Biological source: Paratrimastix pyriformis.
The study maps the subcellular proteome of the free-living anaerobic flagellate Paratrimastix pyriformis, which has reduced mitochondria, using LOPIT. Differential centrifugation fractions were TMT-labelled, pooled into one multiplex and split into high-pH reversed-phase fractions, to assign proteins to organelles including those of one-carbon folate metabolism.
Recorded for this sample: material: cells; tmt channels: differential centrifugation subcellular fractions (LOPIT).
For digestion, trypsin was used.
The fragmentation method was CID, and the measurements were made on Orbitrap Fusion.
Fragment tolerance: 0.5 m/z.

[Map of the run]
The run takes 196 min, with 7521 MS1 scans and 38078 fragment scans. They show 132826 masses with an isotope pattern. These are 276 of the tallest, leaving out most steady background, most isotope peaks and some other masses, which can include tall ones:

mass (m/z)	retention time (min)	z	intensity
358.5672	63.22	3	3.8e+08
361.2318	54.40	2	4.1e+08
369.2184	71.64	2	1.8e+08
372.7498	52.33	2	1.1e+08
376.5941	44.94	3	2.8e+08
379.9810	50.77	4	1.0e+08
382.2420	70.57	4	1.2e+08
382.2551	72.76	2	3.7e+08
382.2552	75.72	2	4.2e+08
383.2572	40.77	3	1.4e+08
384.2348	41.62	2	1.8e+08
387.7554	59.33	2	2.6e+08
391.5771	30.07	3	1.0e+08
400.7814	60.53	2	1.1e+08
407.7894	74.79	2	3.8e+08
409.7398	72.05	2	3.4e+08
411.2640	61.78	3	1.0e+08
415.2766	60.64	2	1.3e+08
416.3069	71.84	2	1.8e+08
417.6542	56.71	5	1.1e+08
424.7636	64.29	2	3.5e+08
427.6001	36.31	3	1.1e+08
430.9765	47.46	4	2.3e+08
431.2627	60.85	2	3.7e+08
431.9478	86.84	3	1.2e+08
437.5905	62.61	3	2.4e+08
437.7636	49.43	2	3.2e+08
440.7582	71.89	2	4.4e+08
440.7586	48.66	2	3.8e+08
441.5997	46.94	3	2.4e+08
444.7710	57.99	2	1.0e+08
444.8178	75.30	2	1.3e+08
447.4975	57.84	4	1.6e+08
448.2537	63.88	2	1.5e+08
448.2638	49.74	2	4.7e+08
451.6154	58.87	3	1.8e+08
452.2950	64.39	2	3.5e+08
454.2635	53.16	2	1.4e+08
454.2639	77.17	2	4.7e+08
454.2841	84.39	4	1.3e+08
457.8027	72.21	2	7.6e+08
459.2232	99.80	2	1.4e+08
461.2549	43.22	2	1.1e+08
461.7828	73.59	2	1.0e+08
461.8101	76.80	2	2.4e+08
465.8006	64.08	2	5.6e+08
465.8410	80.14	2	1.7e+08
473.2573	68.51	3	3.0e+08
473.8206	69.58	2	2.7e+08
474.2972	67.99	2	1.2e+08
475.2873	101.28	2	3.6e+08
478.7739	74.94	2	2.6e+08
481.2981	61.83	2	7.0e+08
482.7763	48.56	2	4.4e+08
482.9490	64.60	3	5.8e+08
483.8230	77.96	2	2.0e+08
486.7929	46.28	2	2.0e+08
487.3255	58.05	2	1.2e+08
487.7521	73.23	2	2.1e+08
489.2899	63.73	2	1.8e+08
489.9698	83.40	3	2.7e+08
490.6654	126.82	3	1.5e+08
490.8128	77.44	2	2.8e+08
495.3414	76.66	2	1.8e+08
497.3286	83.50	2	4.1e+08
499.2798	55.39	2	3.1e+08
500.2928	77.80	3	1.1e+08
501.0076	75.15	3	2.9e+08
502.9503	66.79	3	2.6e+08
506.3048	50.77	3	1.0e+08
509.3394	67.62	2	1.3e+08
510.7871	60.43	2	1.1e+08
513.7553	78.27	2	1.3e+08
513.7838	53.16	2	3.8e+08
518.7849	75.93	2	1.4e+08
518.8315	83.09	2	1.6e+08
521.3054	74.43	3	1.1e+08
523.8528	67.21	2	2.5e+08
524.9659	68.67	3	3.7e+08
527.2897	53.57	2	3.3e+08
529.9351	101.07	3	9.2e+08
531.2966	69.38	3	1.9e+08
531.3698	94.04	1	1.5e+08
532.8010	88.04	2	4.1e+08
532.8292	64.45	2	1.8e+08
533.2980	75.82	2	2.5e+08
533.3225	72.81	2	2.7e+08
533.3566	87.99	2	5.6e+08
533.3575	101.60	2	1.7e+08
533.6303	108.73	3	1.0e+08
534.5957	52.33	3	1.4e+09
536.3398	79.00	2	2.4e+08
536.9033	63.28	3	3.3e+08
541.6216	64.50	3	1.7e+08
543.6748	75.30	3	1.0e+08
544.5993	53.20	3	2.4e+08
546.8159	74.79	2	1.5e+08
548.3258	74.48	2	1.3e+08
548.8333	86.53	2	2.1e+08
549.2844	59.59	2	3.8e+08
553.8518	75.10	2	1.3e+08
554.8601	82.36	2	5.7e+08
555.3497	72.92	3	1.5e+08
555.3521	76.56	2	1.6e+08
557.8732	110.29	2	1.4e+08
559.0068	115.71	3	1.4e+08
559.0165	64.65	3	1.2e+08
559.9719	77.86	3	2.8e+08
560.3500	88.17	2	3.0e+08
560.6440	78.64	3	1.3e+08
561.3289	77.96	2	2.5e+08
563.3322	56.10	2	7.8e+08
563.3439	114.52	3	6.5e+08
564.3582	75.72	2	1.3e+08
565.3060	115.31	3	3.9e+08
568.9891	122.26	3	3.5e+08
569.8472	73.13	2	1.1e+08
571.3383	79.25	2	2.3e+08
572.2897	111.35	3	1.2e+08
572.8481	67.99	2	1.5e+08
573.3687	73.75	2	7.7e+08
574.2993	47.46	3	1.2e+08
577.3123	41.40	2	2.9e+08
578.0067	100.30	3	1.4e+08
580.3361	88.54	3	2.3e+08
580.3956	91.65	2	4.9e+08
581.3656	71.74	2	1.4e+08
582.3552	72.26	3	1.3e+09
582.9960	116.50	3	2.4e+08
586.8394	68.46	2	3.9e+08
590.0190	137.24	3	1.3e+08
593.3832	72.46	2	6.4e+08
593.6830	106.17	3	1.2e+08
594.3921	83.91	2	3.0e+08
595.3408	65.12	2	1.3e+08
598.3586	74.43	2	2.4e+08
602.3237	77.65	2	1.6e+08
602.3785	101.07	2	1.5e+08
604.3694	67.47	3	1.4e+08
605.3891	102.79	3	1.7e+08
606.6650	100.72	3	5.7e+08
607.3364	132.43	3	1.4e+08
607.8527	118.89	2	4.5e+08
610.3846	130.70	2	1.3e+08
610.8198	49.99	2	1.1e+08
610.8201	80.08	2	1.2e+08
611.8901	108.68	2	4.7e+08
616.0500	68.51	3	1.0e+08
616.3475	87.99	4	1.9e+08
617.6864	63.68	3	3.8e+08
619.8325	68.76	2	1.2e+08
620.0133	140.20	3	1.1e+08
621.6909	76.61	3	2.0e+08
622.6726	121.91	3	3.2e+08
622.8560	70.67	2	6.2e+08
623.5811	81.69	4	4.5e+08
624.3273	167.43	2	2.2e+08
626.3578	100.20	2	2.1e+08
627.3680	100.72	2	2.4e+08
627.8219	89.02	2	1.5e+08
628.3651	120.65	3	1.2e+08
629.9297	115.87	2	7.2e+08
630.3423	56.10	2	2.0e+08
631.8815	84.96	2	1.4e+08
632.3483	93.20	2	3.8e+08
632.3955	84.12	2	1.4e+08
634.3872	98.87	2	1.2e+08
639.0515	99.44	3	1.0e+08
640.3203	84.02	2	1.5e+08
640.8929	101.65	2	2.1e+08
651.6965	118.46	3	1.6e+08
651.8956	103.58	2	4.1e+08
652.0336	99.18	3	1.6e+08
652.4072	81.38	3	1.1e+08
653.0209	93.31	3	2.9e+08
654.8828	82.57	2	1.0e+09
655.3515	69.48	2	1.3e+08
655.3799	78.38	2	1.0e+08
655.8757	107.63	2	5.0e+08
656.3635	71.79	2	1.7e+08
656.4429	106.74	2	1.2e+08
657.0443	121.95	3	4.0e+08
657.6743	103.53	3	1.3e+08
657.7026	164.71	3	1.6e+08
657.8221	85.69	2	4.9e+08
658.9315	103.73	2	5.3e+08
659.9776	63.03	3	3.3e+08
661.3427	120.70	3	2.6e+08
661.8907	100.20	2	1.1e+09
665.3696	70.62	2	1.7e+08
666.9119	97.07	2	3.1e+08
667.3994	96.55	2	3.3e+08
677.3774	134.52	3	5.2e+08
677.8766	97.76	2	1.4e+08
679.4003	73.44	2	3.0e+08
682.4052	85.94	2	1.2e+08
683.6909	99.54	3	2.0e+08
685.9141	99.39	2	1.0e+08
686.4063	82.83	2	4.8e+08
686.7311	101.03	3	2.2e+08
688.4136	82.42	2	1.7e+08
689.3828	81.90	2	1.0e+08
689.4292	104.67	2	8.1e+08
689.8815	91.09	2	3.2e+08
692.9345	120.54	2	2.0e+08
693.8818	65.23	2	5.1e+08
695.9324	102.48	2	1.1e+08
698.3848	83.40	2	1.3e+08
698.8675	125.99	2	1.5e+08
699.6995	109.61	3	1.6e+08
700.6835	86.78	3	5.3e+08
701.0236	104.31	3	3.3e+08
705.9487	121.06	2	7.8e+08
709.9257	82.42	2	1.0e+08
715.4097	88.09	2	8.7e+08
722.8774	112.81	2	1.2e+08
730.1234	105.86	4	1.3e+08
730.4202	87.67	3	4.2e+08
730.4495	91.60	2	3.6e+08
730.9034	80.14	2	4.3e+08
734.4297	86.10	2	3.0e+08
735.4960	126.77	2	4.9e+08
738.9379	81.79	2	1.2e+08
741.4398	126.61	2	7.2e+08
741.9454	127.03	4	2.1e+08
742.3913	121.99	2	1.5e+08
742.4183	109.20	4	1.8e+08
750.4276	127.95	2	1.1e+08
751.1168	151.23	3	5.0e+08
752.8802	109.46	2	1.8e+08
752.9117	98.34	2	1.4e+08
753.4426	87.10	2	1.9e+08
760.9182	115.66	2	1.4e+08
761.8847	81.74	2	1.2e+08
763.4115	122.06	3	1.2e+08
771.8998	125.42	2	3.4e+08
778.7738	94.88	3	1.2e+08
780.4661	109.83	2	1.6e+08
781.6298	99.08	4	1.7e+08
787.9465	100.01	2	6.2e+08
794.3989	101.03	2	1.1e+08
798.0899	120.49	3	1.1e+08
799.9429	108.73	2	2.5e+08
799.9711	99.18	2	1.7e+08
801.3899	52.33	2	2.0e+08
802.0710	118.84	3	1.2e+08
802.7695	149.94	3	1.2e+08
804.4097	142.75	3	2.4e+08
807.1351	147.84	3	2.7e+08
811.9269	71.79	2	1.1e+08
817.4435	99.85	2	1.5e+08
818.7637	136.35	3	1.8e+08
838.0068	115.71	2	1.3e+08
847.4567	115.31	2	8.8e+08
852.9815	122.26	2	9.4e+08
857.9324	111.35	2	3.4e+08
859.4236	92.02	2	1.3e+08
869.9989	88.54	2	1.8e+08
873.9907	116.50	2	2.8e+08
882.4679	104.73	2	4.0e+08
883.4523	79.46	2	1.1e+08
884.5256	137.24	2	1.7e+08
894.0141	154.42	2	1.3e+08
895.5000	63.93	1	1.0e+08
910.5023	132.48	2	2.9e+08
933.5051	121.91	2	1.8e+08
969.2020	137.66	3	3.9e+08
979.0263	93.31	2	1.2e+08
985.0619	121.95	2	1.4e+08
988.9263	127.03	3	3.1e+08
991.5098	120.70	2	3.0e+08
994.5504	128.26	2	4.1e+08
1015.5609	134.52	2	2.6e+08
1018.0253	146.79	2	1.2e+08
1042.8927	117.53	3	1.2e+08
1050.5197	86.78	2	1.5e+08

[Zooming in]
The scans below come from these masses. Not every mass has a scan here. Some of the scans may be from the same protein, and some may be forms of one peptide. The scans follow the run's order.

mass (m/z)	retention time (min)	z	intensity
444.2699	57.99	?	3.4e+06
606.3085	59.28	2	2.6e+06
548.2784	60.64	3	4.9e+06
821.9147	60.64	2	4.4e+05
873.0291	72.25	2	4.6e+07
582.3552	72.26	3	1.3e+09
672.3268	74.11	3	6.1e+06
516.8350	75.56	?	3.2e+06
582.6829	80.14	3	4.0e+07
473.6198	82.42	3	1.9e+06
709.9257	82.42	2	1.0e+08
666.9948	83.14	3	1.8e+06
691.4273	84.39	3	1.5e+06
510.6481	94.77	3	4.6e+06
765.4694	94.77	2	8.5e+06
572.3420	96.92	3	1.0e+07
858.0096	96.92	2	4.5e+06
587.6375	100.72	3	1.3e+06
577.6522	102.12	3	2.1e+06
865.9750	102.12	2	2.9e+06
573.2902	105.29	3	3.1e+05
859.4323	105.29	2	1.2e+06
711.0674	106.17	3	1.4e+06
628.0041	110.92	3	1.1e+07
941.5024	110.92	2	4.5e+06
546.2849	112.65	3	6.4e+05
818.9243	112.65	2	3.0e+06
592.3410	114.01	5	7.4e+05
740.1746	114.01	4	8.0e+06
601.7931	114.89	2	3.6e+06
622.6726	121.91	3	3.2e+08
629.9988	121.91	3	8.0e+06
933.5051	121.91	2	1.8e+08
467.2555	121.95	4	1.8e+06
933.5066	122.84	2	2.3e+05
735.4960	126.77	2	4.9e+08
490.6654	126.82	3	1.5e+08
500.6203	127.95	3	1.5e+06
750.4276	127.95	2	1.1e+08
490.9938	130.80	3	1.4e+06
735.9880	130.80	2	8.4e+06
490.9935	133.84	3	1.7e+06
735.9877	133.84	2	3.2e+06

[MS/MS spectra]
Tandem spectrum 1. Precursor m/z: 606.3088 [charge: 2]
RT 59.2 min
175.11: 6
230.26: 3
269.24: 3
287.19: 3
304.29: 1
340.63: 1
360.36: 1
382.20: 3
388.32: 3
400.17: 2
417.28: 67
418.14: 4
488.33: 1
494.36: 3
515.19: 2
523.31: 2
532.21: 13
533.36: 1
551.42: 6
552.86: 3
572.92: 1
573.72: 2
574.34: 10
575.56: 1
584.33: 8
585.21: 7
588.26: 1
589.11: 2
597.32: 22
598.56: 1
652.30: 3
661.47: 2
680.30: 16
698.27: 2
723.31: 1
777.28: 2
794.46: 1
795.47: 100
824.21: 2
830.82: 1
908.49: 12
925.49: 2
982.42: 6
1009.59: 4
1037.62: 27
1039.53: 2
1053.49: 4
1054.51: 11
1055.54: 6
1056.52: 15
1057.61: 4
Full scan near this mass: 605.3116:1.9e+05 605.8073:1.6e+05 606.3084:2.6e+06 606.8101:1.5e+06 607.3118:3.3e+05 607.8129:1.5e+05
Peptide: [TMT6plex]-GTYEDLER - 0.99
Source protein: Cobalamin synthesis protein P47K (PAPYR_6463, A0ABQ8UME8)
Fragment assignments:
y1	175.11
b2	388.32
y3-NH3	400.17
y3	417.28
y3+i	418.14
a3	523.31
y4	532.21
b3	551.42
prec-H2O²⁺	597.32
a4	652.30
b4	680.30
b5-H2O	777.28
b5	795.47
y6	824.21
b6	908.49
y7	925.49
a7	1009.59
b7	1037.62

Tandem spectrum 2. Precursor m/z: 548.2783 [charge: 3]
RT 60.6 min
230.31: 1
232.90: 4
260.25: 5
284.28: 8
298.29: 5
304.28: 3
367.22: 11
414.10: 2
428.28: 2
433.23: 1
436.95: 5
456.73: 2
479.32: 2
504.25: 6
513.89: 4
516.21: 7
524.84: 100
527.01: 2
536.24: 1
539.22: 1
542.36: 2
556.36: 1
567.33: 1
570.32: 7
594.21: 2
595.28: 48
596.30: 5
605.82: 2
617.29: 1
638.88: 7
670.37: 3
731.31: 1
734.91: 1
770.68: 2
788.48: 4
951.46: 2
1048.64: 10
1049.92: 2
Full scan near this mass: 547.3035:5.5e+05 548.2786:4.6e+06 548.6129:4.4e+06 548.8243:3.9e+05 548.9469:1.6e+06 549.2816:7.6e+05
Peptide: [TMT6plex]-HPMPYGNLAEQ[Deamidated]R - 0.99
Source protein: Cobalamin synthesis protein P47K (PAPYR_6463, A0ABQ8UME8)
Fragment assignments:
b2²⁺	232.90
b3²⁺	298.29
y2	304.28
b1	367.22
b5²⁺	428.28
y4	504.25
b7²⁺	513.89
y9²⁺	524.84
b8²⁺	570.32
b3	595.28
b3+i	596.30
b9²⁺	605.82
y11²⁺	638.88
b10²⁺	670.37
y7	788.48
y8	951.46
y9	1048.64

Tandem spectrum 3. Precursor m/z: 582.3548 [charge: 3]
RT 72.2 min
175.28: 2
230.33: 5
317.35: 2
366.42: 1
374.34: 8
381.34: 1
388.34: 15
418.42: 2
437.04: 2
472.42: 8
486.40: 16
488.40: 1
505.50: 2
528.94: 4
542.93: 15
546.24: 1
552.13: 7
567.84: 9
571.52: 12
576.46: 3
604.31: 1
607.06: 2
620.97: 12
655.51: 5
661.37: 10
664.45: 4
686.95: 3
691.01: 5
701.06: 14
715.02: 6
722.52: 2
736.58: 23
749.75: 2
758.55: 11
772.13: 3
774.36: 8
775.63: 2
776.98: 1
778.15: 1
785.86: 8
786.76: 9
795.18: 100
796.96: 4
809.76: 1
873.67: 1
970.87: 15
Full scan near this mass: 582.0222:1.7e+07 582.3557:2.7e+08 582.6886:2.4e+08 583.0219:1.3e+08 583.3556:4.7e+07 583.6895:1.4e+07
Peptide: [TMT6plex]-STK[TMT6plex]PVIGVC[Carbamidomethyl]AVR - 0.99
Source protein: Cobalamin synthesis protein P47K (PAPYR_6463, A0ABQ8UME8)
Fragment assignments:
y1	175.28
b6²⁺	542.93
b7²⁺	571.52
prec-H2O³⁺	576.46
b8²⁺	620.97
y10-H2O²⁺	655.51
y6	661.37
y10²⁺	664.45
b9²⁺	701.06
y11²⁺	715.02
b10²⁺	736.58
b3-NH3	758.55
y7	774.36
b3	775.63
b11²⁺	785.86

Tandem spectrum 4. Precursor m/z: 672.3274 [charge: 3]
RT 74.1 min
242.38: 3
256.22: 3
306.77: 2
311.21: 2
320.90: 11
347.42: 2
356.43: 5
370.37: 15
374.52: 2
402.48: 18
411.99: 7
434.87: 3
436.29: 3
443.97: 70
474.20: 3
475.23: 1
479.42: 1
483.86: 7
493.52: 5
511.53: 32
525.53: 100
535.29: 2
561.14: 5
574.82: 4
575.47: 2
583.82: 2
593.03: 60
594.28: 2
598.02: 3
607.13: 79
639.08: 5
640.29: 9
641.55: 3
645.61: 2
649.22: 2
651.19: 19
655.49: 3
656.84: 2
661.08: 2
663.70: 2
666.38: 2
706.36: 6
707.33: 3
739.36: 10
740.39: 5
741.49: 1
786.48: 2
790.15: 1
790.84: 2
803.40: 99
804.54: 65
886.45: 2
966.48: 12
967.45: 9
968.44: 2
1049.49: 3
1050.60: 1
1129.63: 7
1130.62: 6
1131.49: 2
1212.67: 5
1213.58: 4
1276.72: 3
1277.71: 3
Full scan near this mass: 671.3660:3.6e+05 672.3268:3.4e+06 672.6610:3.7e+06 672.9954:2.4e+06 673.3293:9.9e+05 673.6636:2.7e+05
Peptide: [TMT6plex]-SGHEVM[Oxidation]YYPGNVNFR - 0.99
Source protein: Cobalamin synthesis protein P47K (PAPYR_6463, A0ABQ8UME8)
Fragment assignments:
b3²⁺	256.22
b4²⁺	320.90
b5²⁺	370.37
y7²⁺	402.48
y3	436.29
b6²⁺	443.97
y8²⁺	483.86
b7²⁺	525.53
y4	535.29
b8²⁺	607.13
y10²⁺	639.08
b4	640.29
y5	649.22
b9²⁺	655.49
y6	706.36
y6+i	707.33
b5	739.36
b5+i	740.39
y7	803.40
y7+i	804.54
b6	886.45
y8	966.48
y8+i	967.45
b7	1049.49
b7+i	1050.60
y9	1129.63
y9+i	1130.62
b8	1212.67
b8+i	1213.58
y10	1276.72

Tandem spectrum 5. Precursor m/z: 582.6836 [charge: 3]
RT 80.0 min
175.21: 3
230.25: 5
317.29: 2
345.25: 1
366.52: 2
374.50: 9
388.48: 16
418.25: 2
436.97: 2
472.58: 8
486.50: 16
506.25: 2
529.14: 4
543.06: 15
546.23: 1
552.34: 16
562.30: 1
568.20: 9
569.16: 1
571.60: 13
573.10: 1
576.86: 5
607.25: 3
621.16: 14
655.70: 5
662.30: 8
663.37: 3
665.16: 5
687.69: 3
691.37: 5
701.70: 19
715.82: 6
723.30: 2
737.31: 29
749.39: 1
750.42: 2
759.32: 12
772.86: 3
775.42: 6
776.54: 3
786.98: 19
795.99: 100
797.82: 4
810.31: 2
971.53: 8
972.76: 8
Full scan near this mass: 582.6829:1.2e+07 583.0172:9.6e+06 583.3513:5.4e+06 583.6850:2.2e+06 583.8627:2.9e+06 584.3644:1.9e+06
Peptide: unidentified

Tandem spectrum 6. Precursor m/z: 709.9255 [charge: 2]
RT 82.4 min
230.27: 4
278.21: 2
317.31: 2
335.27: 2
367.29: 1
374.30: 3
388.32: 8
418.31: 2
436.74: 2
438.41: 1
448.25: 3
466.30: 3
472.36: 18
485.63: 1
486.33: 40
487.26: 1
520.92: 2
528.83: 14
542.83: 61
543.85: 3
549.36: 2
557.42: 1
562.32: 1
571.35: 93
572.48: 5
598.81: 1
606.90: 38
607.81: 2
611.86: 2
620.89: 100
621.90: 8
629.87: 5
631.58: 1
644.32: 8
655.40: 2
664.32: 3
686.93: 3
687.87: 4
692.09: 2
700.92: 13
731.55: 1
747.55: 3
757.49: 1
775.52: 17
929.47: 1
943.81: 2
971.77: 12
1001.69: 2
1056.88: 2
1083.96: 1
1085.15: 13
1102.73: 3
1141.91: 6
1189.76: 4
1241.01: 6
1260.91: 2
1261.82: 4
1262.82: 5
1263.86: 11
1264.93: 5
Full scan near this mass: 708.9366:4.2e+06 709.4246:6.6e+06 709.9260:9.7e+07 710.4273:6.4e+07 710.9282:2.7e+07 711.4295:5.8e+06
Compared with scan 3, the neutral mass is about 326.21 Da lighter. The peaks in common include that scan's b3, b7²⁺ and b8²⁺. Moved by the same mass: scan 3's y6 to 335.27 (y3 here), y7 to 448.25 (y4 here).
Peptide: [TMT6plex]-STK[TMT6plex]PVIGVC[Carbamidomethyl] - 0.99
Source protein: Cobalamin synthesis protein P47K (PAPYR_6463, A0ABQ8UME8)
Fragment assignments:
y2	278.21
y3	335.27
y4	448.25
b5²⁺	486.33
b6²⁺ or y8-H2O²⁺	542.83
b7²⁺	571.35
b8²⁺	620.89
y6	644.32
prec-H2O²⁺	700.92
a3	747.55
b3	775.52
a5	943.81
b5	971.77
y7	1001.69
b6	1085.15
y8	1102.73
b7	1141.91
b8	1241.01

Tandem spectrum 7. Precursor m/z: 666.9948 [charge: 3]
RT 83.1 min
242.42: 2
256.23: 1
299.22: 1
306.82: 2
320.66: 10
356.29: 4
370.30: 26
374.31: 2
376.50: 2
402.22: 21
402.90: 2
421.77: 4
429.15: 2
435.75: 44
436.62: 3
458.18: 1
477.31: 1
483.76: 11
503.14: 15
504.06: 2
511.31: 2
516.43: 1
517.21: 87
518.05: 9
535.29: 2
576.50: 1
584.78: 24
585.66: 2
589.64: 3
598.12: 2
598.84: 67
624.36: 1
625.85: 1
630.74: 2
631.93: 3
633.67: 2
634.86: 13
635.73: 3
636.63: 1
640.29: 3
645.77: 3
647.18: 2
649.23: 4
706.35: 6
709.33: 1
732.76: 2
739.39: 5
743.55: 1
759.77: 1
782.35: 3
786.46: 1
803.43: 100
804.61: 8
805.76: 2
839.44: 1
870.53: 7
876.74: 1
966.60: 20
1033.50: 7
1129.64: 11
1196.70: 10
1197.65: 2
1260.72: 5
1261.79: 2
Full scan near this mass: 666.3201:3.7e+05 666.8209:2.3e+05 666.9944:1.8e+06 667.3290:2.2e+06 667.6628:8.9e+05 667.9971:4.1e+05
Compared with scan 4, this peptide measures about 16.00 Da lighter. Shared peaks include that scan's b5²⁺, y5, y6, y7, y7²⁺, y8, y8²⁺ and y9. Shifted by that mass, divided by the ion's charge: that scan's b6 to 870.53, b6²⁺ to 435.75, b7 to 1033.50, b8 to 1196.70, b8²⁺ to 598.84.
Peptide: [TMT6plex]-SGHEVMYYPGNVNFR - 0.99
Source protein: Cobalamin synthesis protein P47K (PAPYR_6463, A0ABQ8UME8)
Fragment assignments:
b4²⁺	320.66
b2-H2O	356.29
b5²⁺	370.30
y7²⁺	402.22
b6²⁺	435.75
y8²⁺	483.76
b3	511.31
b7²⁺ or y4-H2O	517.21
b8²⁺	598.84
y10²⁺	630.74
b4	640.29
b9²⁺	647.18
y5	649.23
y6	706.35
b5	739.39
b12²⁺	782.35
y7	803.43
y7+i	804.61
b6	870.53
y8	966.60
b7	1033.50
y9	1129.64
b8	1196.70
b8+i	1197.65
y10	1260.72
y10+i	1261.79

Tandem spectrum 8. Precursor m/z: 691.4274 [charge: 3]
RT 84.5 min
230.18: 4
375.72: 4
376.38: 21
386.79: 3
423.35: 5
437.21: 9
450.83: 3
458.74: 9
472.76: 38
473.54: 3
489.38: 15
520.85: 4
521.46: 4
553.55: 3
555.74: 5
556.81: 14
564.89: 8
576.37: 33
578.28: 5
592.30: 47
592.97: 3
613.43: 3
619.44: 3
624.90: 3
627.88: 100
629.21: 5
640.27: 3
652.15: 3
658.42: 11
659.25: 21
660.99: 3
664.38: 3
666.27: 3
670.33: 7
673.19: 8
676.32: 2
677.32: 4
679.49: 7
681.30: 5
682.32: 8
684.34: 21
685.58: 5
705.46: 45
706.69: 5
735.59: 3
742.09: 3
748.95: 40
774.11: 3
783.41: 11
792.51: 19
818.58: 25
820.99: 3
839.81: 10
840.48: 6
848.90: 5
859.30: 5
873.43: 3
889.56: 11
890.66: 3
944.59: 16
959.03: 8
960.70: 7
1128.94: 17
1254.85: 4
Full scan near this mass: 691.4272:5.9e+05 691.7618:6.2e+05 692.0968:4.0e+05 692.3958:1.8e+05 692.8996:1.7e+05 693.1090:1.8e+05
Peptide: [TMT6plex]-K[TMT6plex]ANTAPAAAIESIK[TMT6plex] - 0.99
Source protein: Cobalamin synthesis protein P47K (PAPYR_6463, A0ABQ8UME8)
Fragment assignments:
y1	376.38
b3²⁺	386.79
b4²⁺	437.21
b5²⁺	472.76
y2	489.38
b6²⁺	521.46
b7²⁺	556.81
y9²⁺	564.89
y3	576.37
b8²⁺	592.30
b9²⁺	627.88
b2	658.42
b10²⁺	684.34
y4	705.46
b11²⁺	748.95
b12-H2O²⁺	783.41
b12²⁺	792.51
y5	818.58
b4	873.43
y6	889.56
y6+i	890.66
b5	944.59
y7	960.70
b9	1254.85

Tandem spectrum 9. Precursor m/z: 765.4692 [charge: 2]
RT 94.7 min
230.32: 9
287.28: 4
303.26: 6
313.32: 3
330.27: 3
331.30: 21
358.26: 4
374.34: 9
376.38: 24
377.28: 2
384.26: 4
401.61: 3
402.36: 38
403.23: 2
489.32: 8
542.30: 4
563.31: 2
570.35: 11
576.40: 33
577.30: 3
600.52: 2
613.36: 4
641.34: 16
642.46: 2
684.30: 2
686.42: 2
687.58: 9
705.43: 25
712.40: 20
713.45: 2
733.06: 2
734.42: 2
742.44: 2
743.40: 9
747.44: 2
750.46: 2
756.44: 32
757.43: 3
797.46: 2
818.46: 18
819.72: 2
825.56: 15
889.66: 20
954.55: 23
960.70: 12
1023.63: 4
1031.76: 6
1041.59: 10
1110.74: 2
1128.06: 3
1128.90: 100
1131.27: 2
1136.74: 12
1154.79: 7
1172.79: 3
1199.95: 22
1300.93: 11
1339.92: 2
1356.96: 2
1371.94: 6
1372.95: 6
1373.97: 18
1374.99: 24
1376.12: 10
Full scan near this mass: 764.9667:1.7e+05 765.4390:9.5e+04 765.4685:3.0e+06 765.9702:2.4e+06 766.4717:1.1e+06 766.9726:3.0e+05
Against scan 8, this peptide measures about 542.34 Da lighter. The peaks in common include scan 8's y1, y2, y3, y4, y5, y6 and y7. Moved by the same mass: scan 8's b4 to 331.30 (b1 here), b5 to 402.36 (b2 here), b9 to 712.40 (b6 here).
Peptide: [TMT6plex]-TAPAAAIESIK[TMT6plex] - 0.99
Source protein: Cobalamin synthesis protein P47K (PAPYR_6463, A0ABQ8UME8)
Fragment assignments:
a1	303.26
b1	331.30
y1-H2O	358.26
a2	374.34
y1	376.38
y1+i	377.28
b2-H2O	384.26
b2	402.36
b2+i	403.23
y2	489.32
a4	542.30
b4	570.35
y3	576.40
y3+i	577.30
y10²⁺	600.52
a5	613.36
b5	641.34
b5+i	642.46
y4-H2O	687.58
y4	705.43
b6	712.40
b6+i	713.45
prec-H2O²⁺	756.44
y5	818.46
b7	825.56
y6	889.66
b8	954.55
y7	960.70
b9-H2O	1023.63
y8	1031.76
b9	1041.59
y9-H2O	1110.74
y9	1128.90
b10-H2O	1136.74
b10	1154.79
y10	1199.95

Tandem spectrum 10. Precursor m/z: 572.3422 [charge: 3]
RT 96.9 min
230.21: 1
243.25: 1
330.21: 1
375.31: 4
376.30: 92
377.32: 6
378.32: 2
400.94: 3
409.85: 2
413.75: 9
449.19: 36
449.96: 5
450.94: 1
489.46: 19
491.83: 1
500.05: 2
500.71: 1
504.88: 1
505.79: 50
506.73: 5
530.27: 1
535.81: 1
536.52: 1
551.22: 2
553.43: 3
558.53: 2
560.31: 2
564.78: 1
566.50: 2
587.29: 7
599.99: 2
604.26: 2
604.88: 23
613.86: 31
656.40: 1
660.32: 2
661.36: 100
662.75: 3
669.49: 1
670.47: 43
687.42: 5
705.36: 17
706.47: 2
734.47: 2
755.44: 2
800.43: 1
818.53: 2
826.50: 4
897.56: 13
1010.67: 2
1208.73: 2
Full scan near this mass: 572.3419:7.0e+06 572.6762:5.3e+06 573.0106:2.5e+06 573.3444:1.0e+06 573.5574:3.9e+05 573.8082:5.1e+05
Compared with scan 9, the neutral mass is about 185.08 Da heavier. Shared peaks include that scan's y1, y2 and y4. Shifted by that mass: that scan's b2 to 587.29 (b4 here), b4 to 755.44 (b6 here), b5 to 826.50 (b7 here), b6 to 897.56 (b8 here).
Peptide: [TMT6plex]-ANTAPAAAIESIK[TMT6plex] - 0.99
Source protein: Cobalamin synthesis protein P47K (PAPYR_6463, A0ABQ8UME8)
Fragment assignments:
y1	376.30
y1+i	377.32
y5²⁺	409.85
b7²⁺	413.75
b8²⁺	449.19
y2	489.46
b9²⁺	505.79
y3-H2O	558.53
prec-H2O³⁺	566.50
b4	587.29
b11-H2O²⁺	604.88
b11²⁺	613.86
b12-H2O²⁺	661.36
b12²⁺	670.47
y4-H2O	687.42
y4	705.36
y4+i	706.47
b6	755.44
b7	826.50
b8	897.56

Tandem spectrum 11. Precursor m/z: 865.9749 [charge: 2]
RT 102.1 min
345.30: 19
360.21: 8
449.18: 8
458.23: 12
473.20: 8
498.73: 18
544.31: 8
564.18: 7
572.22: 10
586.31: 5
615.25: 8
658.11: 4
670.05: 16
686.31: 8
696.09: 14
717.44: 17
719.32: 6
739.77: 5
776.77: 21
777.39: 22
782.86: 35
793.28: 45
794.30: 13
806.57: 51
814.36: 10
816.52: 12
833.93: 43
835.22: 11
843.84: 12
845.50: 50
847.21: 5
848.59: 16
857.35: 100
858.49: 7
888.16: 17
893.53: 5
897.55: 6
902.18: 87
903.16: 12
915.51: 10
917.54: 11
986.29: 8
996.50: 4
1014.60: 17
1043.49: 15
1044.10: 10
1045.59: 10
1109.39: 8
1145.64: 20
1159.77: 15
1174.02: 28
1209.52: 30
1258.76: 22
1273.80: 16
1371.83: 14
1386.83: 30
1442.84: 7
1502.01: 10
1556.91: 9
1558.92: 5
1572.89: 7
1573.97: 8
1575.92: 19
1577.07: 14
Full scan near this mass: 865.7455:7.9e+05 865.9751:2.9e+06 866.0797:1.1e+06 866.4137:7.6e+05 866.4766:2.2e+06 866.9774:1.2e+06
Peptide: [TMT6plex]-DLNNQTVMIIANR - 0.99
Source protein: Cobalamin synthesis protein P47K (PAPYR_6463, A0ABQ8UME8)
Fragment assignments:
b1	345.30
y3	360.21
b2	458.23
a3	544.31
y5	586.31
b4	686.31
y6	717.44
b5	814.36
y7	816.52
prec-H2O²⁺	857.35
b6-H2O	897.55
b6	915.51
y8	917.54
b7-H2O	996.50
b7	1014.60
y9	1045.59
b8	1145.64
y10	1159.77
b9	1258.76
y11	1273.80
b10	1371.83
y12	1386.83
b11	1442.84
b12	1556.91

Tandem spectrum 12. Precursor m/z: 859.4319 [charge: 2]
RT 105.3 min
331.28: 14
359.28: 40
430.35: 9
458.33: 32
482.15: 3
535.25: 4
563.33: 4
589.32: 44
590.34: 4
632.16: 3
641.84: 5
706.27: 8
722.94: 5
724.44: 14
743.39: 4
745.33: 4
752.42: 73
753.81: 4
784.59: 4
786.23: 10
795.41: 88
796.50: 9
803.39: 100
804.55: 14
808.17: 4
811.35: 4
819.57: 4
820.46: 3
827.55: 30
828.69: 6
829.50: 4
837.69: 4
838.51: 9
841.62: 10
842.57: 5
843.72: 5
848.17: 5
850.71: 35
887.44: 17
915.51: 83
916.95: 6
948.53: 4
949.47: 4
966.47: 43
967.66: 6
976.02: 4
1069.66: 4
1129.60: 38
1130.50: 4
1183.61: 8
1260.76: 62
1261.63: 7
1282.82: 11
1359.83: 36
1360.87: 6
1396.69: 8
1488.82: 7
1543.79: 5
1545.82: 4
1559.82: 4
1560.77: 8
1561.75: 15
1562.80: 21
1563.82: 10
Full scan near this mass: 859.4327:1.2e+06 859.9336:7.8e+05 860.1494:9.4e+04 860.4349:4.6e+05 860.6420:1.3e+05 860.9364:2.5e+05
Compared with scan 7, this peptide measures about 281.11 Da lighter. Shared peaks include that scan's y6, y7, y8, y9 and y10. Shifted by that mass: scan 7's b4 to 359.28 (b1 here), b5 to 458.33 (b2 here), b6 to 589.32 (b3 here), b7 to 752.42 (b4 here), b8 to 915.51 (b5 here).
Peptide: [TMT6plex]-EVMYYPGNVNFR - 0.99
Source protein: Cobalamin synthesis protein P47K (PAPYR_6463, A0ABQ8UME8)
Fragment assignments:
a1	331.28
b1	359.28
a2	430.35
b2	458.33
y4	535.25
b3	589.32
b3+i	590.34
y6	706.27
a4	724.44
b4	752.42
y7	803.39
y7+i	804.55
prec-H2O²⁺	850.71
a5	887.44
b5	915.51
y8-H2O	948.53
y8-NH3	949.47
y8	966.47
y8+i	967.66
b7	1069.66
y9	1129.60
y9+i	1130.50
b8	1183.61
y10	1260.76
y10+i	1261.63
b9	1282.82
y11	1359.83
y11+i	1360.87
b10	1396.69
b11	1543.79

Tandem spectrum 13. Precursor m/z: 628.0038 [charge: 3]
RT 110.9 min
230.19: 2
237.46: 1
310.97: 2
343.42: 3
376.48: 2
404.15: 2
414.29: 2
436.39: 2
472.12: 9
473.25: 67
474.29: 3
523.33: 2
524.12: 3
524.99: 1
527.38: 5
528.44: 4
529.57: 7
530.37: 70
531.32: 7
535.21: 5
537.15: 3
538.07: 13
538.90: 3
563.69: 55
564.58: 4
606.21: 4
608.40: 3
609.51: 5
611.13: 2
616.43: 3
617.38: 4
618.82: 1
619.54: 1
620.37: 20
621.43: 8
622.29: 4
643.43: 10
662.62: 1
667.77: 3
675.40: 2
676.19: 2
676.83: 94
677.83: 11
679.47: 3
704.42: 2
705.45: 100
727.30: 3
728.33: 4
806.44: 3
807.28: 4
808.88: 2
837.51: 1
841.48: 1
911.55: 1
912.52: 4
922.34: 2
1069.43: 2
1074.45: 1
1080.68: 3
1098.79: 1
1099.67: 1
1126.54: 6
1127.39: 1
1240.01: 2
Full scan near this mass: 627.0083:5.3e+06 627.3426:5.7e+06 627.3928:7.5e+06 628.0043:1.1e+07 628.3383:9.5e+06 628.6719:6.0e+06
Peptide: [TMT6plex]-C[Carbamidomethyl]M[Oxidation]AAGADFGLLGPK[TMT6plex] - 0.99
Source protein: Cobalamin synthesis protein P47K (PAPYR_6463, A0ABQ8UME8)
Fragment assignments:
y7-H2O²⁺ or y7-NH3²⁺	472.12
y2	473.25
y2+i	474.29
y3	530.37
y3+i	531.32
b8²⁺	535.21
b2	537.15
y8²⁺	538.07
b9²⁺	563.69
b3	608.40
b10²⁺	620.37
y4	643.43
b11-H2O²⁺	667.77
b11²⁺	676.83
b4	679.47
b12²⁺	705.45
b6	807.28
b7	922.34
b8	1069.43
b9	1126.54
b9+i	1127.39

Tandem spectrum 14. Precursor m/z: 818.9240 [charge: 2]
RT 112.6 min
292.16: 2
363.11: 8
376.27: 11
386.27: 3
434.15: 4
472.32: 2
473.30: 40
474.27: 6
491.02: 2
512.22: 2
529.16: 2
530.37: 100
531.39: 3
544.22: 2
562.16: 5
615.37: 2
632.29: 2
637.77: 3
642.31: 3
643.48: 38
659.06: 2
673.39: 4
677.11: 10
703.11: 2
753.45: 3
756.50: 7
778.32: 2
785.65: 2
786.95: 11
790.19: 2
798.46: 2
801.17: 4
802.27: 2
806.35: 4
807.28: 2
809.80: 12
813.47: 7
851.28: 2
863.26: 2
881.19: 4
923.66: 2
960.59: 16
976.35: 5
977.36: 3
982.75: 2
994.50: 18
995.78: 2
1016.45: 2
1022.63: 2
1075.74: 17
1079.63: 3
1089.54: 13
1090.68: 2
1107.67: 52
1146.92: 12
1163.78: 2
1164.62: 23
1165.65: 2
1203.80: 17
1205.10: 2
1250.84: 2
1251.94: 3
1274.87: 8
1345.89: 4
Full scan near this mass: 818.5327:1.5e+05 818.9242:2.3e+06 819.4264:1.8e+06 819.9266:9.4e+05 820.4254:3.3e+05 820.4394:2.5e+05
Against scan 13, the neutral mass is about 245.16 Da lighter. The peaks in common include that scan's y2, y3 and y4. Shifted by that mass: scan 13's b3 to 363.11, b4 to 434.15, b6 to 562.16, b7 to 677.11, b9 to 881.19.
Peptide: C[Carbamidomethyl]MAAGADFGLLGPK[TMT6plex] - 0.99
Source protein: Cobalamin synthesis protein P47K (PAPYR_6463, A0ABQ8UME8)
Fragment assignments:
b3	363.11
y1	376.27
b4	434.15
y2	473.30
y2+i	474.27
y3-H2O	512.22
y3	530.37
y3+i	531.39
b6-H2O	544.22
b6	562.16
y4	643.48
y12²⁺	673.39
b7	677.11
y5	756.50
b8-H2O	806.35
b8-H2O+i	807.28
prec-H2O²⁺	809.80
y6	813.47
b9-H2O	863.26
b9	881.19
y7	960.59
b10-H2O	976.35
b10-H2O+i	977.36
b10	994.50
y8	1075.74
b11-H2O	1089.54
b11-H2O+i	1090.68
b11	1107.67
y9	1146.92
b12	1164.62
b12+i	1165.65
y10	1203.80
y11	1274.87
y12	1345.89

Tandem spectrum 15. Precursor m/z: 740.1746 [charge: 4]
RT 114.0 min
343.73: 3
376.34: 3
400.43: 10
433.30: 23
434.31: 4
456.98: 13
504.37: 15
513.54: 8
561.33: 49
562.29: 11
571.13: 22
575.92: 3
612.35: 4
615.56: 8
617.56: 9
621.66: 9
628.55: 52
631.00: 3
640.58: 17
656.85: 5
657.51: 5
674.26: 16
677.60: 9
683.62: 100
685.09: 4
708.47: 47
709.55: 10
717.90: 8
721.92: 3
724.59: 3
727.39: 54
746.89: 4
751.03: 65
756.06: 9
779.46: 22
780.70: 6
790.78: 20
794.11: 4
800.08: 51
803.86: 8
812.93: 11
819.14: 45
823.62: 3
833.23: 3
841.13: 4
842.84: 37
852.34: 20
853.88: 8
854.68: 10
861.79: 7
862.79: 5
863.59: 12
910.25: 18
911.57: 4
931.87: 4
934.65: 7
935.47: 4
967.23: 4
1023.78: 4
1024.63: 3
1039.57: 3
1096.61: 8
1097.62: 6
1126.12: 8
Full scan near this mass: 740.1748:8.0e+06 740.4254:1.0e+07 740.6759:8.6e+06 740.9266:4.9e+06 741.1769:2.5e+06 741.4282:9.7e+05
Peptide: [TMT6plex]-K[TMT6plex]VLLIDDGPTLTHGEMAFGAGK[TMT6plex] - 0.99
Source protein: Cobalamin synthesis protein P47K (PAPYR_6463, A0ABQ8UME8)
Fragment assignments:
b2²⁺	343.73
y1	376.34
b3²⁺	400.43
y2	433.30
y2+i	434.31
b4²⁺	456.98
y3	504.37
b5²⁺	513.54
y4	561.33
y4+i	562.29
b6²⁺	571.13
y10²⁺	617.56
b13³⁺	621.66
b7²⁺	628.55
b14³⁺	640.58
b15³⁺	683.62
y5	708.47
y5+i	709.55
y12²⁺	724.59
b16³⁺	727.39
b17³⁺	751.03
b10²⁺	756.06
y6	779.46
b18³⁺	800.08
b11²⁺ or b19-H2O³⁺	812.93
b19³⁺	819.14
y14²⁺	823.62
b20³⁺ or y15-H2O²⁺	842.84
y15²⁺	852.34
y8	1039.57
y9	1096.61
y9+i	1097.62
b17²⁺	1126.12

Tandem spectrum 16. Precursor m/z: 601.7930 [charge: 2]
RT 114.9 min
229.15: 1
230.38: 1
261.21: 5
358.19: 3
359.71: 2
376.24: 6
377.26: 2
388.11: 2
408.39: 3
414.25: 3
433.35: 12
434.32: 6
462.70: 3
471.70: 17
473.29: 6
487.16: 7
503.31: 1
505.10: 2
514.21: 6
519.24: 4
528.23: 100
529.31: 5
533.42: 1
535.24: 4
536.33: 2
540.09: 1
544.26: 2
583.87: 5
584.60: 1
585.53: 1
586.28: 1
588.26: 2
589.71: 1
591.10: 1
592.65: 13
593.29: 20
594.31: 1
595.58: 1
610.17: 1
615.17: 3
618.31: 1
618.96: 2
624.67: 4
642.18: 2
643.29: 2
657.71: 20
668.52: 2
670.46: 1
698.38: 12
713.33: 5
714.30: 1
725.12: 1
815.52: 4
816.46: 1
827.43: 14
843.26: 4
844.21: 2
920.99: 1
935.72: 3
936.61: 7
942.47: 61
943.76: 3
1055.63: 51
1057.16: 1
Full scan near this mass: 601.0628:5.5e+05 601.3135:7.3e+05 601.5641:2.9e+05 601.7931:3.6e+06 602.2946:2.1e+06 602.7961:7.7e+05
Peptide: [TMT6plex]-FGTYEDLE - 0.99
Source protein: Cobalamin synthesis protein P47K (PAPYR_6463, A0ABQ8UME8)
Fragment assignments:
y2	261.21
y3-H2O	358.19
y3	376.24
b2	434.32
y4-H2O	487.16
b3	535.24
b3+i	536.33
prec-H2O²⁺	592.65
b4	698.38
b5	827.43
b6	942.47
b7	1055.63

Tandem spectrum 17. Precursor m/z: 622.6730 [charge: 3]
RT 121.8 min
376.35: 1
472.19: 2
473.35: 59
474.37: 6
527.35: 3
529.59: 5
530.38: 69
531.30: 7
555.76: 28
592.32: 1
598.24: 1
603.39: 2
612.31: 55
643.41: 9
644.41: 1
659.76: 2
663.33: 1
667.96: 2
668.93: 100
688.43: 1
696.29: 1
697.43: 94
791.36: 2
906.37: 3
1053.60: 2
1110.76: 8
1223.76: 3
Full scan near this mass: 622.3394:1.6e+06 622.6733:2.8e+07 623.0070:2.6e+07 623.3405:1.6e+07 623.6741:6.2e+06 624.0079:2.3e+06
Against scan 14, the neutral mass is about 229.16 Da heavier. Recurring here: that scan's y2, y3 and y4. Moved by the same mass: scan 14's b3 to 592.32, b4 to 663.33, b6 to 791.36, b7 to 906.37, b9 to 1110.76.
Peptide: [TMT6plex]-C[Carbamidomethyl]MAAGADFGLLGPK[TMT6plex] - 0.99
Source protein: Cobalamin synthesis protein P47K (PAPYR_6463, A0ABQ8UME8)
Fragment assignments:
y2	473.35
y2+i	474.37
b8²⁺	527.35
y3	530.38
y3+i	531.30
b9²⁺	555.76
b3	592.32
b10-H2O²⁺	603.39
b10²⁺	612.31
y4	643.41
y4+i	644.41
b11-H2O²⁺	659.76
b4	663.33
b11²⁺	668.93
b12²⁺	697.43
b6	791.36
b7	906.37
b9	1110.76
b10	1223.76

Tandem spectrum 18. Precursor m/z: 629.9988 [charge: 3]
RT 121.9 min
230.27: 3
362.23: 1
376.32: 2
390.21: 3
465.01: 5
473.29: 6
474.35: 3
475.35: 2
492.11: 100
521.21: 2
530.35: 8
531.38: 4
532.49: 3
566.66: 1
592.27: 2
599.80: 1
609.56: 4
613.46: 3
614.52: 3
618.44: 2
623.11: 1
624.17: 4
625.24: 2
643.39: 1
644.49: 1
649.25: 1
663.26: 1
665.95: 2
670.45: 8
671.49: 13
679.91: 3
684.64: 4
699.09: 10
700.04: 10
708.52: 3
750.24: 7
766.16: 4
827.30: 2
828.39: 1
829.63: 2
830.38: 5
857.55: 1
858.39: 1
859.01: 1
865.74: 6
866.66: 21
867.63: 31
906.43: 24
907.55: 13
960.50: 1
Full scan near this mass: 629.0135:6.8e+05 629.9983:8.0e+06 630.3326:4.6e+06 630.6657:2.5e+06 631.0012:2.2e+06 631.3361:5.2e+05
Peptide: [TMT6plex]-C[Carbamidomethyl]MAAGADFGLLGPK[TMT6plex] with a sodium ion in place of a proton (+21.982 Da) (unlocalised) - 0.40; else other - 0.60
Source protein: Cobalamin synthesis protein P47K (PAPYR_6463, A0ABQ8UME8), if the peptide is right
Fragment assignments:
b1	390.21
y2	473.29
b2	521.21
y3	530.35
b3	592.27
y10²⁺	613.46
prec-H2O³⁺	624.17
b11²⁺	679.91
y12²⁺	684.64
b12²⁺	708.52
y13²⁺	750.24

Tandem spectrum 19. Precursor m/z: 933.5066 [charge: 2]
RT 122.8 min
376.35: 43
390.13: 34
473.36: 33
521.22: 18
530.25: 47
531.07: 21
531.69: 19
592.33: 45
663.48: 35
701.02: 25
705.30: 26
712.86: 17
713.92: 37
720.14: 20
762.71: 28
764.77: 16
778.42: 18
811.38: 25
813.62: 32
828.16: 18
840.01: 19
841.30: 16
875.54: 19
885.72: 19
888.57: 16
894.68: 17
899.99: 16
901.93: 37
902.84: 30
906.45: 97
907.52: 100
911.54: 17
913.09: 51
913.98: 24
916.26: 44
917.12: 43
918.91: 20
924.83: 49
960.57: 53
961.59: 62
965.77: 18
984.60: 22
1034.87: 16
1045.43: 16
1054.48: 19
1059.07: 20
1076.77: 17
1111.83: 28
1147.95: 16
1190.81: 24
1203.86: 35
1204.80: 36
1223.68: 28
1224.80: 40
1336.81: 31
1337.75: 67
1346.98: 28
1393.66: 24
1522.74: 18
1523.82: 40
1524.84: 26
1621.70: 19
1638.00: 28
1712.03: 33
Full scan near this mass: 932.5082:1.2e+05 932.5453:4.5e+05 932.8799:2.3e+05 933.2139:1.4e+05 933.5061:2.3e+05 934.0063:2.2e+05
The same neutral mass as scan 17, in a different charge state. Shared peaks include that scan's b3, b4, b7, b10, y2 and y3.
Peptide: [TMT6plex]-C[Carbamidomethyl]MAAGADFGLLGPK[TMT6plex] - 0.99
Source protein: Cobalamin synthesis protein P47K (PAPYR_6463, A0ABQ8UME8)
Fragment assignments:
y1	376.35
b1	390.13
y2	473.36
b2	521.22
y3	530.25
y3+i	531.07
b3	592.33
b4	663.48
y6	813.62
b7-H2O	888.57
b7	906.45
prec-H2O²⁺	924.83
y7	960.57
y10	1203.86
b10	1223.68
b11	1336.81
b12	1393.66

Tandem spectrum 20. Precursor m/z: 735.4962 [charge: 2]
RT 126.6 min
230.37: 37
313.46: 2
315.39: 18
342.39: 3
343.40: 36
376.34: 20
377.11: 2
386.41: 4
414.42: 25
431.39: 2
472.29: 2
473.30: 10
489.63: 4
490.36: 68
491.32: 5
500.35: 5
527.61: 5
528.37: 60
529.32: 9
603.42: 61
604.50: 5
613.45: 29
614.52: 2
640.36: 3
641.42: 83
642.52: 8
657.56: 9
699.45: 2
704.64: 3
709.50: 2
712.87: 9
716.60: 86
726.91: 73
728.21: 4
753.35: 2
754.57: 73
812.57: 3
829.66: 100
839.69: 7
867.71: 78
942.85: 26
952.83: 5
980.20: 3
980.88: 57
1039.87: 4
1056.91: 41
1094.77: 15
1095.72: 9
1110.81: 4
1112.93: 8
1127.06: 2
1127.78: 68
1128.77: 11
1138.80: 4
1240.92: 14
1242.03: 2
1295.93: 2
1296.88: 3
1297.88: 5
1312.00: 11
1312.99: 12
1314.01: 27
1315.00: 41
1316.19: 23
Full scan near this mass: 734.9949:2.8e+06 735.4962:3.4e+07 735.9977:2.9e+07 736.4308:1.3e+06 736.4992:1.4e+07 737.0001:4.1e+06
Peptide: [TMT6plex]-IANIILINK[TMT6plex] - 0.99
Source protein: Cobalamin synthesis protein P47K (PAPYR_6463, A0ABQ8UME8)
Fragment assignments:
a1	315.39
b1	343.40
y1	376.34
a2	386.41
b2	414.42
y2-H2O	472.29
y2-NH3	473.30
y2	490.36
y2+i	491.32
a3	500.35
b3	528.37
b3+i	529.32
y3	603.42
y3+i	604.50
a4	613.45
b4	641.42
b4+i	642.52
y4-NH3	699.45
y4	716.60
prec-H2O²⁺	726.91
b5	754.57
y5-NH3	812.57
y5	829.66
a6	839.69
b6	867.71
y6	942.85
a7	952.83
b7	980.88
y7-NH3	1039.87
y7	1056.91
b8	1094.77
b8+i	1095.72
y8-NH3	1110.81
y8	1127.78
y8+i	1128.77

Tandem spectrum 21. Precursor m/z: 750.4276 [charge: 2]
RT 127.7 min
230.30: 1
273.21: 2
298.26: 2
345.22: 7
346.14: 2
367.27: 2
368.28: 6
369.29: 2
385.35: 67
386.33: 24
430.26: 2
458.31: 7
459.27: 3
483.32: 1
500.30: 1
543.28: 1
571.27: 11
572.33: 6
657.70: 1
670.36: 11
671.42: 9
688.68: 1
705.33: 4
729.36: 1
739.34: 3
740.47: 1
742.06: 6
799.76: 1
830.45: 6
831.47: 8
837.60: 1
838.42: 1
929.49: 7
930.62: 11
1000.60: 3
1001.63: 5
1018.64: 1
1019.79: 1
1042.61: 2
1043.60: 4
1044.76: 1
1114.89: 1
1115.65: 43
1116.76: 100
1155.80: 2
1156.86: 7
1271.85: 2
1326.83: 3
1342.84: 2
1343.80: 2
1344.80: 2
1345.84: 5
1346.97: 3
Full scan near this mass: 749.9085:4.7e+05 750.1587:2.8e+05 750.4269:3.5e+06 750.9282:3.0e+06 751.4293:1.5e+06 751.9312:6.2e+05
Peptide: [TMT6plex]-DLLVC[Carbamidomethyl]VADPLR - 0.99
Source protein: Cobalamin synthesis protein P47K (PAPYR_6463, A0ABQ8UME8)
Fragment assignments:
b1	345.22
y3-H2O	367.27
y3-NH3	368.28
y3-NH3+i	369.29
y3	385.35
y3+i	386.33
b2	458.31
b2+i	459.27
y4	500.30
y5 or b3	571.27
y6 or b4	670.36
b7	1000.60
y9	1042.61
b8	1115.65
y10	1155.80

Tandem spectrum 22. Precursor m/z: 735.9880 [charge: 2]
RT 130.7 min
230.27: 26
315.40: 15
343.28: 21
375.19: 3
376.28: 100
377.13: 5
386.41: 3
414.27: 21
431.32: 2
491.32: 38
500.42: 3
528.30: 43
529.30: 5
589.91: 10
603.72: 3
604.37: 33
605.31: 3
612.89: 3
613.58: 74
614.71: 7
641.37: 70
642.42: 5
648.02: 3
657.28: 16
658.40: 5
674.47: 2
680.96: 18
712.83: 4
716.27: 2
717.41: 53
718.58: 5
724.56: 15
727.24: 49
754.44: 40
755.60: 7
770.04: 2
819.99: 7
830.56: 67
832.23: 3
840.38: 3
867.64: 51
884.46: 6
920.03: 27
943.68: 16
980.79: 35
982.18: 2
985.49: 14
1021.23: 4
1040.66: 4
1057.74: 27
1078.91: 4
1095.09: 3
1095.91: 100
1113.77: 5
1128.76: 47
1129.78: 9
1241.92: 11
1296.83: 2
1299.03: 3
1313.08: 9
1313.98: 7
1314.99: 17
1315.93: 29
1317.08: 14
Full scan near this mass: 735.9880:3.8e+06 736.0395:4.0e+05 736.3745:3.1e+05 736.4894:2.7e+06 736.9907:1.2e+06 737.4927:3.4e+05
Relative to scan 20, the neutral mass is about 0.98 Da heavier. The peaks in common include that scan's b1, b2, b3, b4, b5, b6, b7 and y1.
Peptide: [TMT6plex]-IANIILIN[Deamidated]K[TMT6plex] - 0.99
Source protein: Cobalamin synthesis protein P47K (PAPYR_6463, A0ABQ8UME8)
Fragment assignments:
a1	315.40
b1	343.28
y1	376.28
y1+i	377.13
a2	386.41
b2	414.27
y2	491.32
a3	500.42
b3	528.30
b3+i	529.30
y3	604.37
y3+i	605.31
b4	641.37
b4+i	642.42
y4	717.41
y4+i	718.58
prec-H2O²⁺	727.24
b5	754.44
b5+i	755.60
y5	830.56
b6	867.64
y6	943.68
b7	980.79
y7-NH3	1040.66
y7	1057.74
y8	1128.76
y8+i	1129.78

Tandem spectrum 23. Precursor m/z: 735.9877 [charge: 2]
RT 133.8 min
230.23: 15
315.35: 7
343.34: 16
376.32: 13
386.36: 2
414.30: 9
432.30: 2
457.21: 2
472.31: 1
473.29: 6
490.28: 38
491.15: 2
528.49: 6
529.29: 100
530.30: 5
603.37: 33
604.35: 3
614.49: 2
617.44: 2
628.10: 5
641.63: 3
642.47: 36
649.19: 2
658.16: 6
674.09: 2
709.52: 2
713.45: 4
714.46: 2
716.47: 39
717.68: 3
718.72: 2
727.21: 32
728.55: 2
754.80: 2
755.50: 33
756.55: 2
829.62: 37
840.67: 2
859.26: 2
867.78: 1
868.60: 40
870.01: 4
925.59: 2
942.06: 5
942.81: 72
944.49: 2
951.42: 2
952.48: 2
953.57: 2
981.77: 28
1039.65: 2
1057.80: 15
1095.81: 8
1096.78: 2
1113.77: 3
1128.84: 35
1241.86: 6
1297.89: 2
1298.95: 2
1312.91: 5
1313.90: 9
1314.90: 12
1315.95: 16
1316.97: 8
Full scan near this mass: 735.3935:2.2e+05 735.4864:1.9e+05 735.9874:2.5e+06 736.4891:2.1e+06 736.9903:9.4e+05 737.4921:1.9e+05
Same precursor as scan 22, but 3 min later. A modification may sit on another residue here, which would move the fragments between the two sites. The peaks in common include that scan's b1, b2, y1, y7 and y8.
Peptide: [TMT6plex]-IAN[Deamidated]IILINK[TMT6plex] - 0.99
Source protein: Cobalamin synthesis protein P47K (PAPYR_6463, A0ABQ8UME8)
Fragment assignments:
a1	315.35
b1	343.34
y1	376.32
b2	414.30
y2-NH3	473.29
y2	490.28
y2+i	491.15
b3	529.29
b3+i	530.30
y3	603.37
y3+i	604.35
b4	642.47
y4	716.47
prec-H2O²⁺	727.21
b5	755.50
b5+i	756.55
y5	829.62
b6	868.60
y6	942.81
b7	981.77
y7	1057.80
b8	1095.81
b8+i	1096.78
y8	1128.84

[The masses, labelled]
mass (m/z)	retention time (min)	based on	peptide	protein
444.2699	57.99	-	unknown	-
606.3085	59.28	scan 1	[TMT6plex]-GTYEDLER	Cobalamin synthesis protein P47K (A0ABQ8UME8)
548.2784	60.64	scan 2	[TMT6plex]-HPMPYGNLAEQ[Deamidated]R	Cobalamin synthesis protein P47K (A0ABQ8UME8)
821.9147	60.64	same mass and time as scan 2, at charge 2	[TMT6plex]-HPMPYGNLAEQ[Deamidated]R	Cobalamin synthesis protein P47K (A0ABQ8UME8)
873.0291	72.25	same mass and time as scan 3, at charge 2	[TMT6plex]-STK[TMT6plex]PVIGVC[Carbamidomethyl]AVR	Cobalamin synthesis protein P47K (A0ABQ8UME8)
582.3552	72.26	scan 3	[TMT6plex]-STK[TMT6plex]PVIGVC[Carbamidomethyl]AVR	Cobalamin synthesis protein P47K (A0ABQ8UME8)
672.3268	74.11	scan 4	[TMT6plex]-SGHEVM[Oxidation]YYPGNVNFR	Cobalamin synthesis protein P47K (A0ABQ8UME8)
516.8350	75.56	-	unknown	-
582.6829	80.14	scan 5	unknown	-
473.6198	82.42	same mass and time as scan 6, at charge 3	[TMT6plex]-STK[TMT6plex]PVIGVC[Carbamidomethyl]	Cobalamin synthesis protein P47K (A0ABQ8UME8)
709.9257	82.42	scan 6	[TMT6plex]-STK[TMT6plex]PVIGVC[Carbamidomethyl]	Cobalamin synthesis protein P47K (A0ABQ8UME8)
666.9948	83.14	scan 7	[TMT6plex]-SGHEVMYYPGNVNFR	Cobalamin synthesis protein P47K (A0ABQ8UME8)
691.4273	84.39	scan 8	[TMT6plex]-K[TMT6plex]ANTAPAAAIESIK[TMT6plex]	Cobalamin synthesis protein P47K (A0ABQ8UME8)
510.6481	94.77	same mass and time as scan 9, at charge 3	[TMT6plex]-TAPAAAIESIK[TMT6plex]	Cobalamin synthesis protein P47K (A0ABQ8UME8)
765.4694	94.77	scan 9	[TMT6plex]-TAPAAAIESIK[TMT6plex]	Cobalamin synthesis protein P47K (A0ABQ8UME8)
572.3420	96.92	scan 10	[TMT6plex]-ANTAPAAAIESIK[TMT6plex]	Cobalamin synthesis protein P47K (A0ABQ8UME8)
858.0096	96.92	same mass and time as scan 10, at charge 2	[TMT6plex]-ANTAPAAAIESIK[TMT6plex]	Cobalamin synthesis protein P47K (A0ABQ8UME8)
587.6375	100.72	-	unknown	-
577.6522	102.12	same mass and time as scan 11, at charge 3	[TMT6plex]-DLNNQTVMIIANR	Cobalamin synthesis protein P47K (A0ABQ8UME8)
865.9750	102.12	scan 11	[TMT6plex]-DLNNQTVMIIANR	Cobalamin synthesis protein P47K (A0ABQ8UME8)
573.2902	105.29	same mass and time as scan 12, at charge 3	[TMT6plex]-EVMYYPGNVNFR	Cobalamin synthesis protein P47K (A0ABQ8UME8)
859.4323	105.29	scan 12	[TMT6plex]-EVMYYPGNVNFR	Cobalamin synthesis protein P47K (A0ABQ8UME8)
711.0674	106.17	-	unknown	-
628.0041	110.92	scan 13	[TMT6plex]-C[Carbamidomethyl]M[Oxidation]AAGADFGLLGPK[TMT6plex]	Cobalamin synthesis protein P47K (A0ABQ8UME8)
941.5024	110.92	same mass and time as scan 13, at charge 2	[TMT6plex]-C[Carbamidomethyl]M[Oxidation]AAGADFGLLGPK[TMT6plex]	Cobalamin synthesis protein P47K (A0ABQ8UME8)
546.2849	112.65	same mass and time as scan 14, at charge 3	C[Carbamidomethyl]MAAGADFGLLGPK[TMT6plex]	Cobalamin synthesis protein P47K (A0ABQ8UME8)
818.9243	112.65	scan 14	C[Carbamidomethyl]MAAGADFGLLGPK[TMT6plex]	Cobalamin synthesis protein P47K (A0ABQ8UME8)
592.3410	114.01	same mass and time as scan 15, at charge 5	[TMT6plex]-K[TMT6plex]VLLIDDGPTLTHGEMAFGAGK[TMT6plex]	Cobalamin synthesis protein P47K (A0ABQ8UME8)
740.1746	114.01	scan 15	[TMT6plex]-K[TMT6plex]VLLIDDGPTLTHGEMAFGAGK[TMT6plex]	Cobalamin synthesis protein P47K (A0ABQ8UME8)
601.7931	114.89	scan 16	[TMT6plex]-FGTYEDLE	Cobalamin synthesis protein P47K (A0ABQ8UME8)
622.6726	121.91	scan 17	[TMT6plex]-C[Carbamidomethyl]MAAGADFGLLGPK[TMT6plex]	Cobalamin synthesis protein P47K (A0ABQ8UME8)
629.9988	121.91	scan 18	[TMT6plex]-C[Carbamidomethyl]MAAGADFGLLGPK[TMT6plex], carrying a sodium ion in place of a proton (+21.982 Da) at an undetermined site (only a guess)	Cobalamin synthesis protein P47K (A0ABQ8UME8), if the peptide is right
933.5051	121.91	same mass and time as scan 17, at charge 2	[TMT6plex]-C[Carbamidomethyl]MAAGADFGLLGPK[TMT6plex]	Cobalamin synthesis protein P47K (A0ABQ8UME8)
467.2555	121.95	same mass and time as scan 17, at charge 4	[TMT6plex]-C[Carbamidomethyl]MAAGADFGLLGPK[TMT6plex]	Cobalamin synthesis protein P47K (A0ABQ8UME8)
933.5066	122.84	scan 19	[TMT6plex]-C[Carbamidomethyl]MAAGADFGLLGPK[TMT6plex]	Cobalamin synthesis protein P47K (A0ABQ8UME8)
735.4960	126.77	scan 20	[TMT6plex]-IANIILINK[TMT6plex]	Cobalamin synthesis protein P47K (A0ABQ8UME8)
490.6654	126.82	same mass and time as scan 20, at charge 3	[TMT6plex]-IANIILINK[TMT6plex]	Cobalamin synthesis protein P47K (A0ABQ8UME8)
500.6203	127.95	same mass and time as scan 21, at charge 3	[TMT6plex]-DLLVC[Carbamidomethyl]VADPLR	Cobalamin synthesis protein P47K (A0ABQ8UME8)
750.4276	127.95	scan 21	[TMT6plex]-DLLVC[Carbamidomethyl]VADPLR	Cobalamin synthesis protein P47K (A0ABQ8UME8)
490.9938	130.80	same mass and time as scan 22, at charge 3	[TMT6plex]-IANIILIN[Deamidated]K[TMT6plex]	Cobalamin synthesis protein P47K (A0ABQ8UME8)
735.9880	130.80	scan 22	[TMT6plex]-IANIILIN[Deamidated]K[TMT6plex]	Cobalamin synthesis protein P47K (A0ABQ8UME8)
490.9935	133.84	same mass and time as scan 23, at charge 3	[TMT6plex]-IAN[Deamidated]IILINK[TMT6plex]	Cobalamin synthesis protein P47K (A0ABQ8UME8)
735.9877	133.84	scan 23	[TMT6plex]-IAN[Deamidated]IILINK[TMT6plex]	Cobalamin synthesis protein P47K (A0ABQ8UME8)

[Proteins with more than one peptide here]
- Scans 1, 2, 3, 4, 6, 7, 8, 9, 10, 11, 12, 13, 14, 15, 16, 17, 19, 20, 21, 22 and 23: 15 peptides of Cobalamin synthesis protein P47K (PAPYR_6463, A0ABQ8UME8). These scans cover residues 647-673, 679-690, 718-729, 733-741, 797-844 and 875-896 of its 1007 residues. Scan 18 may belong here too.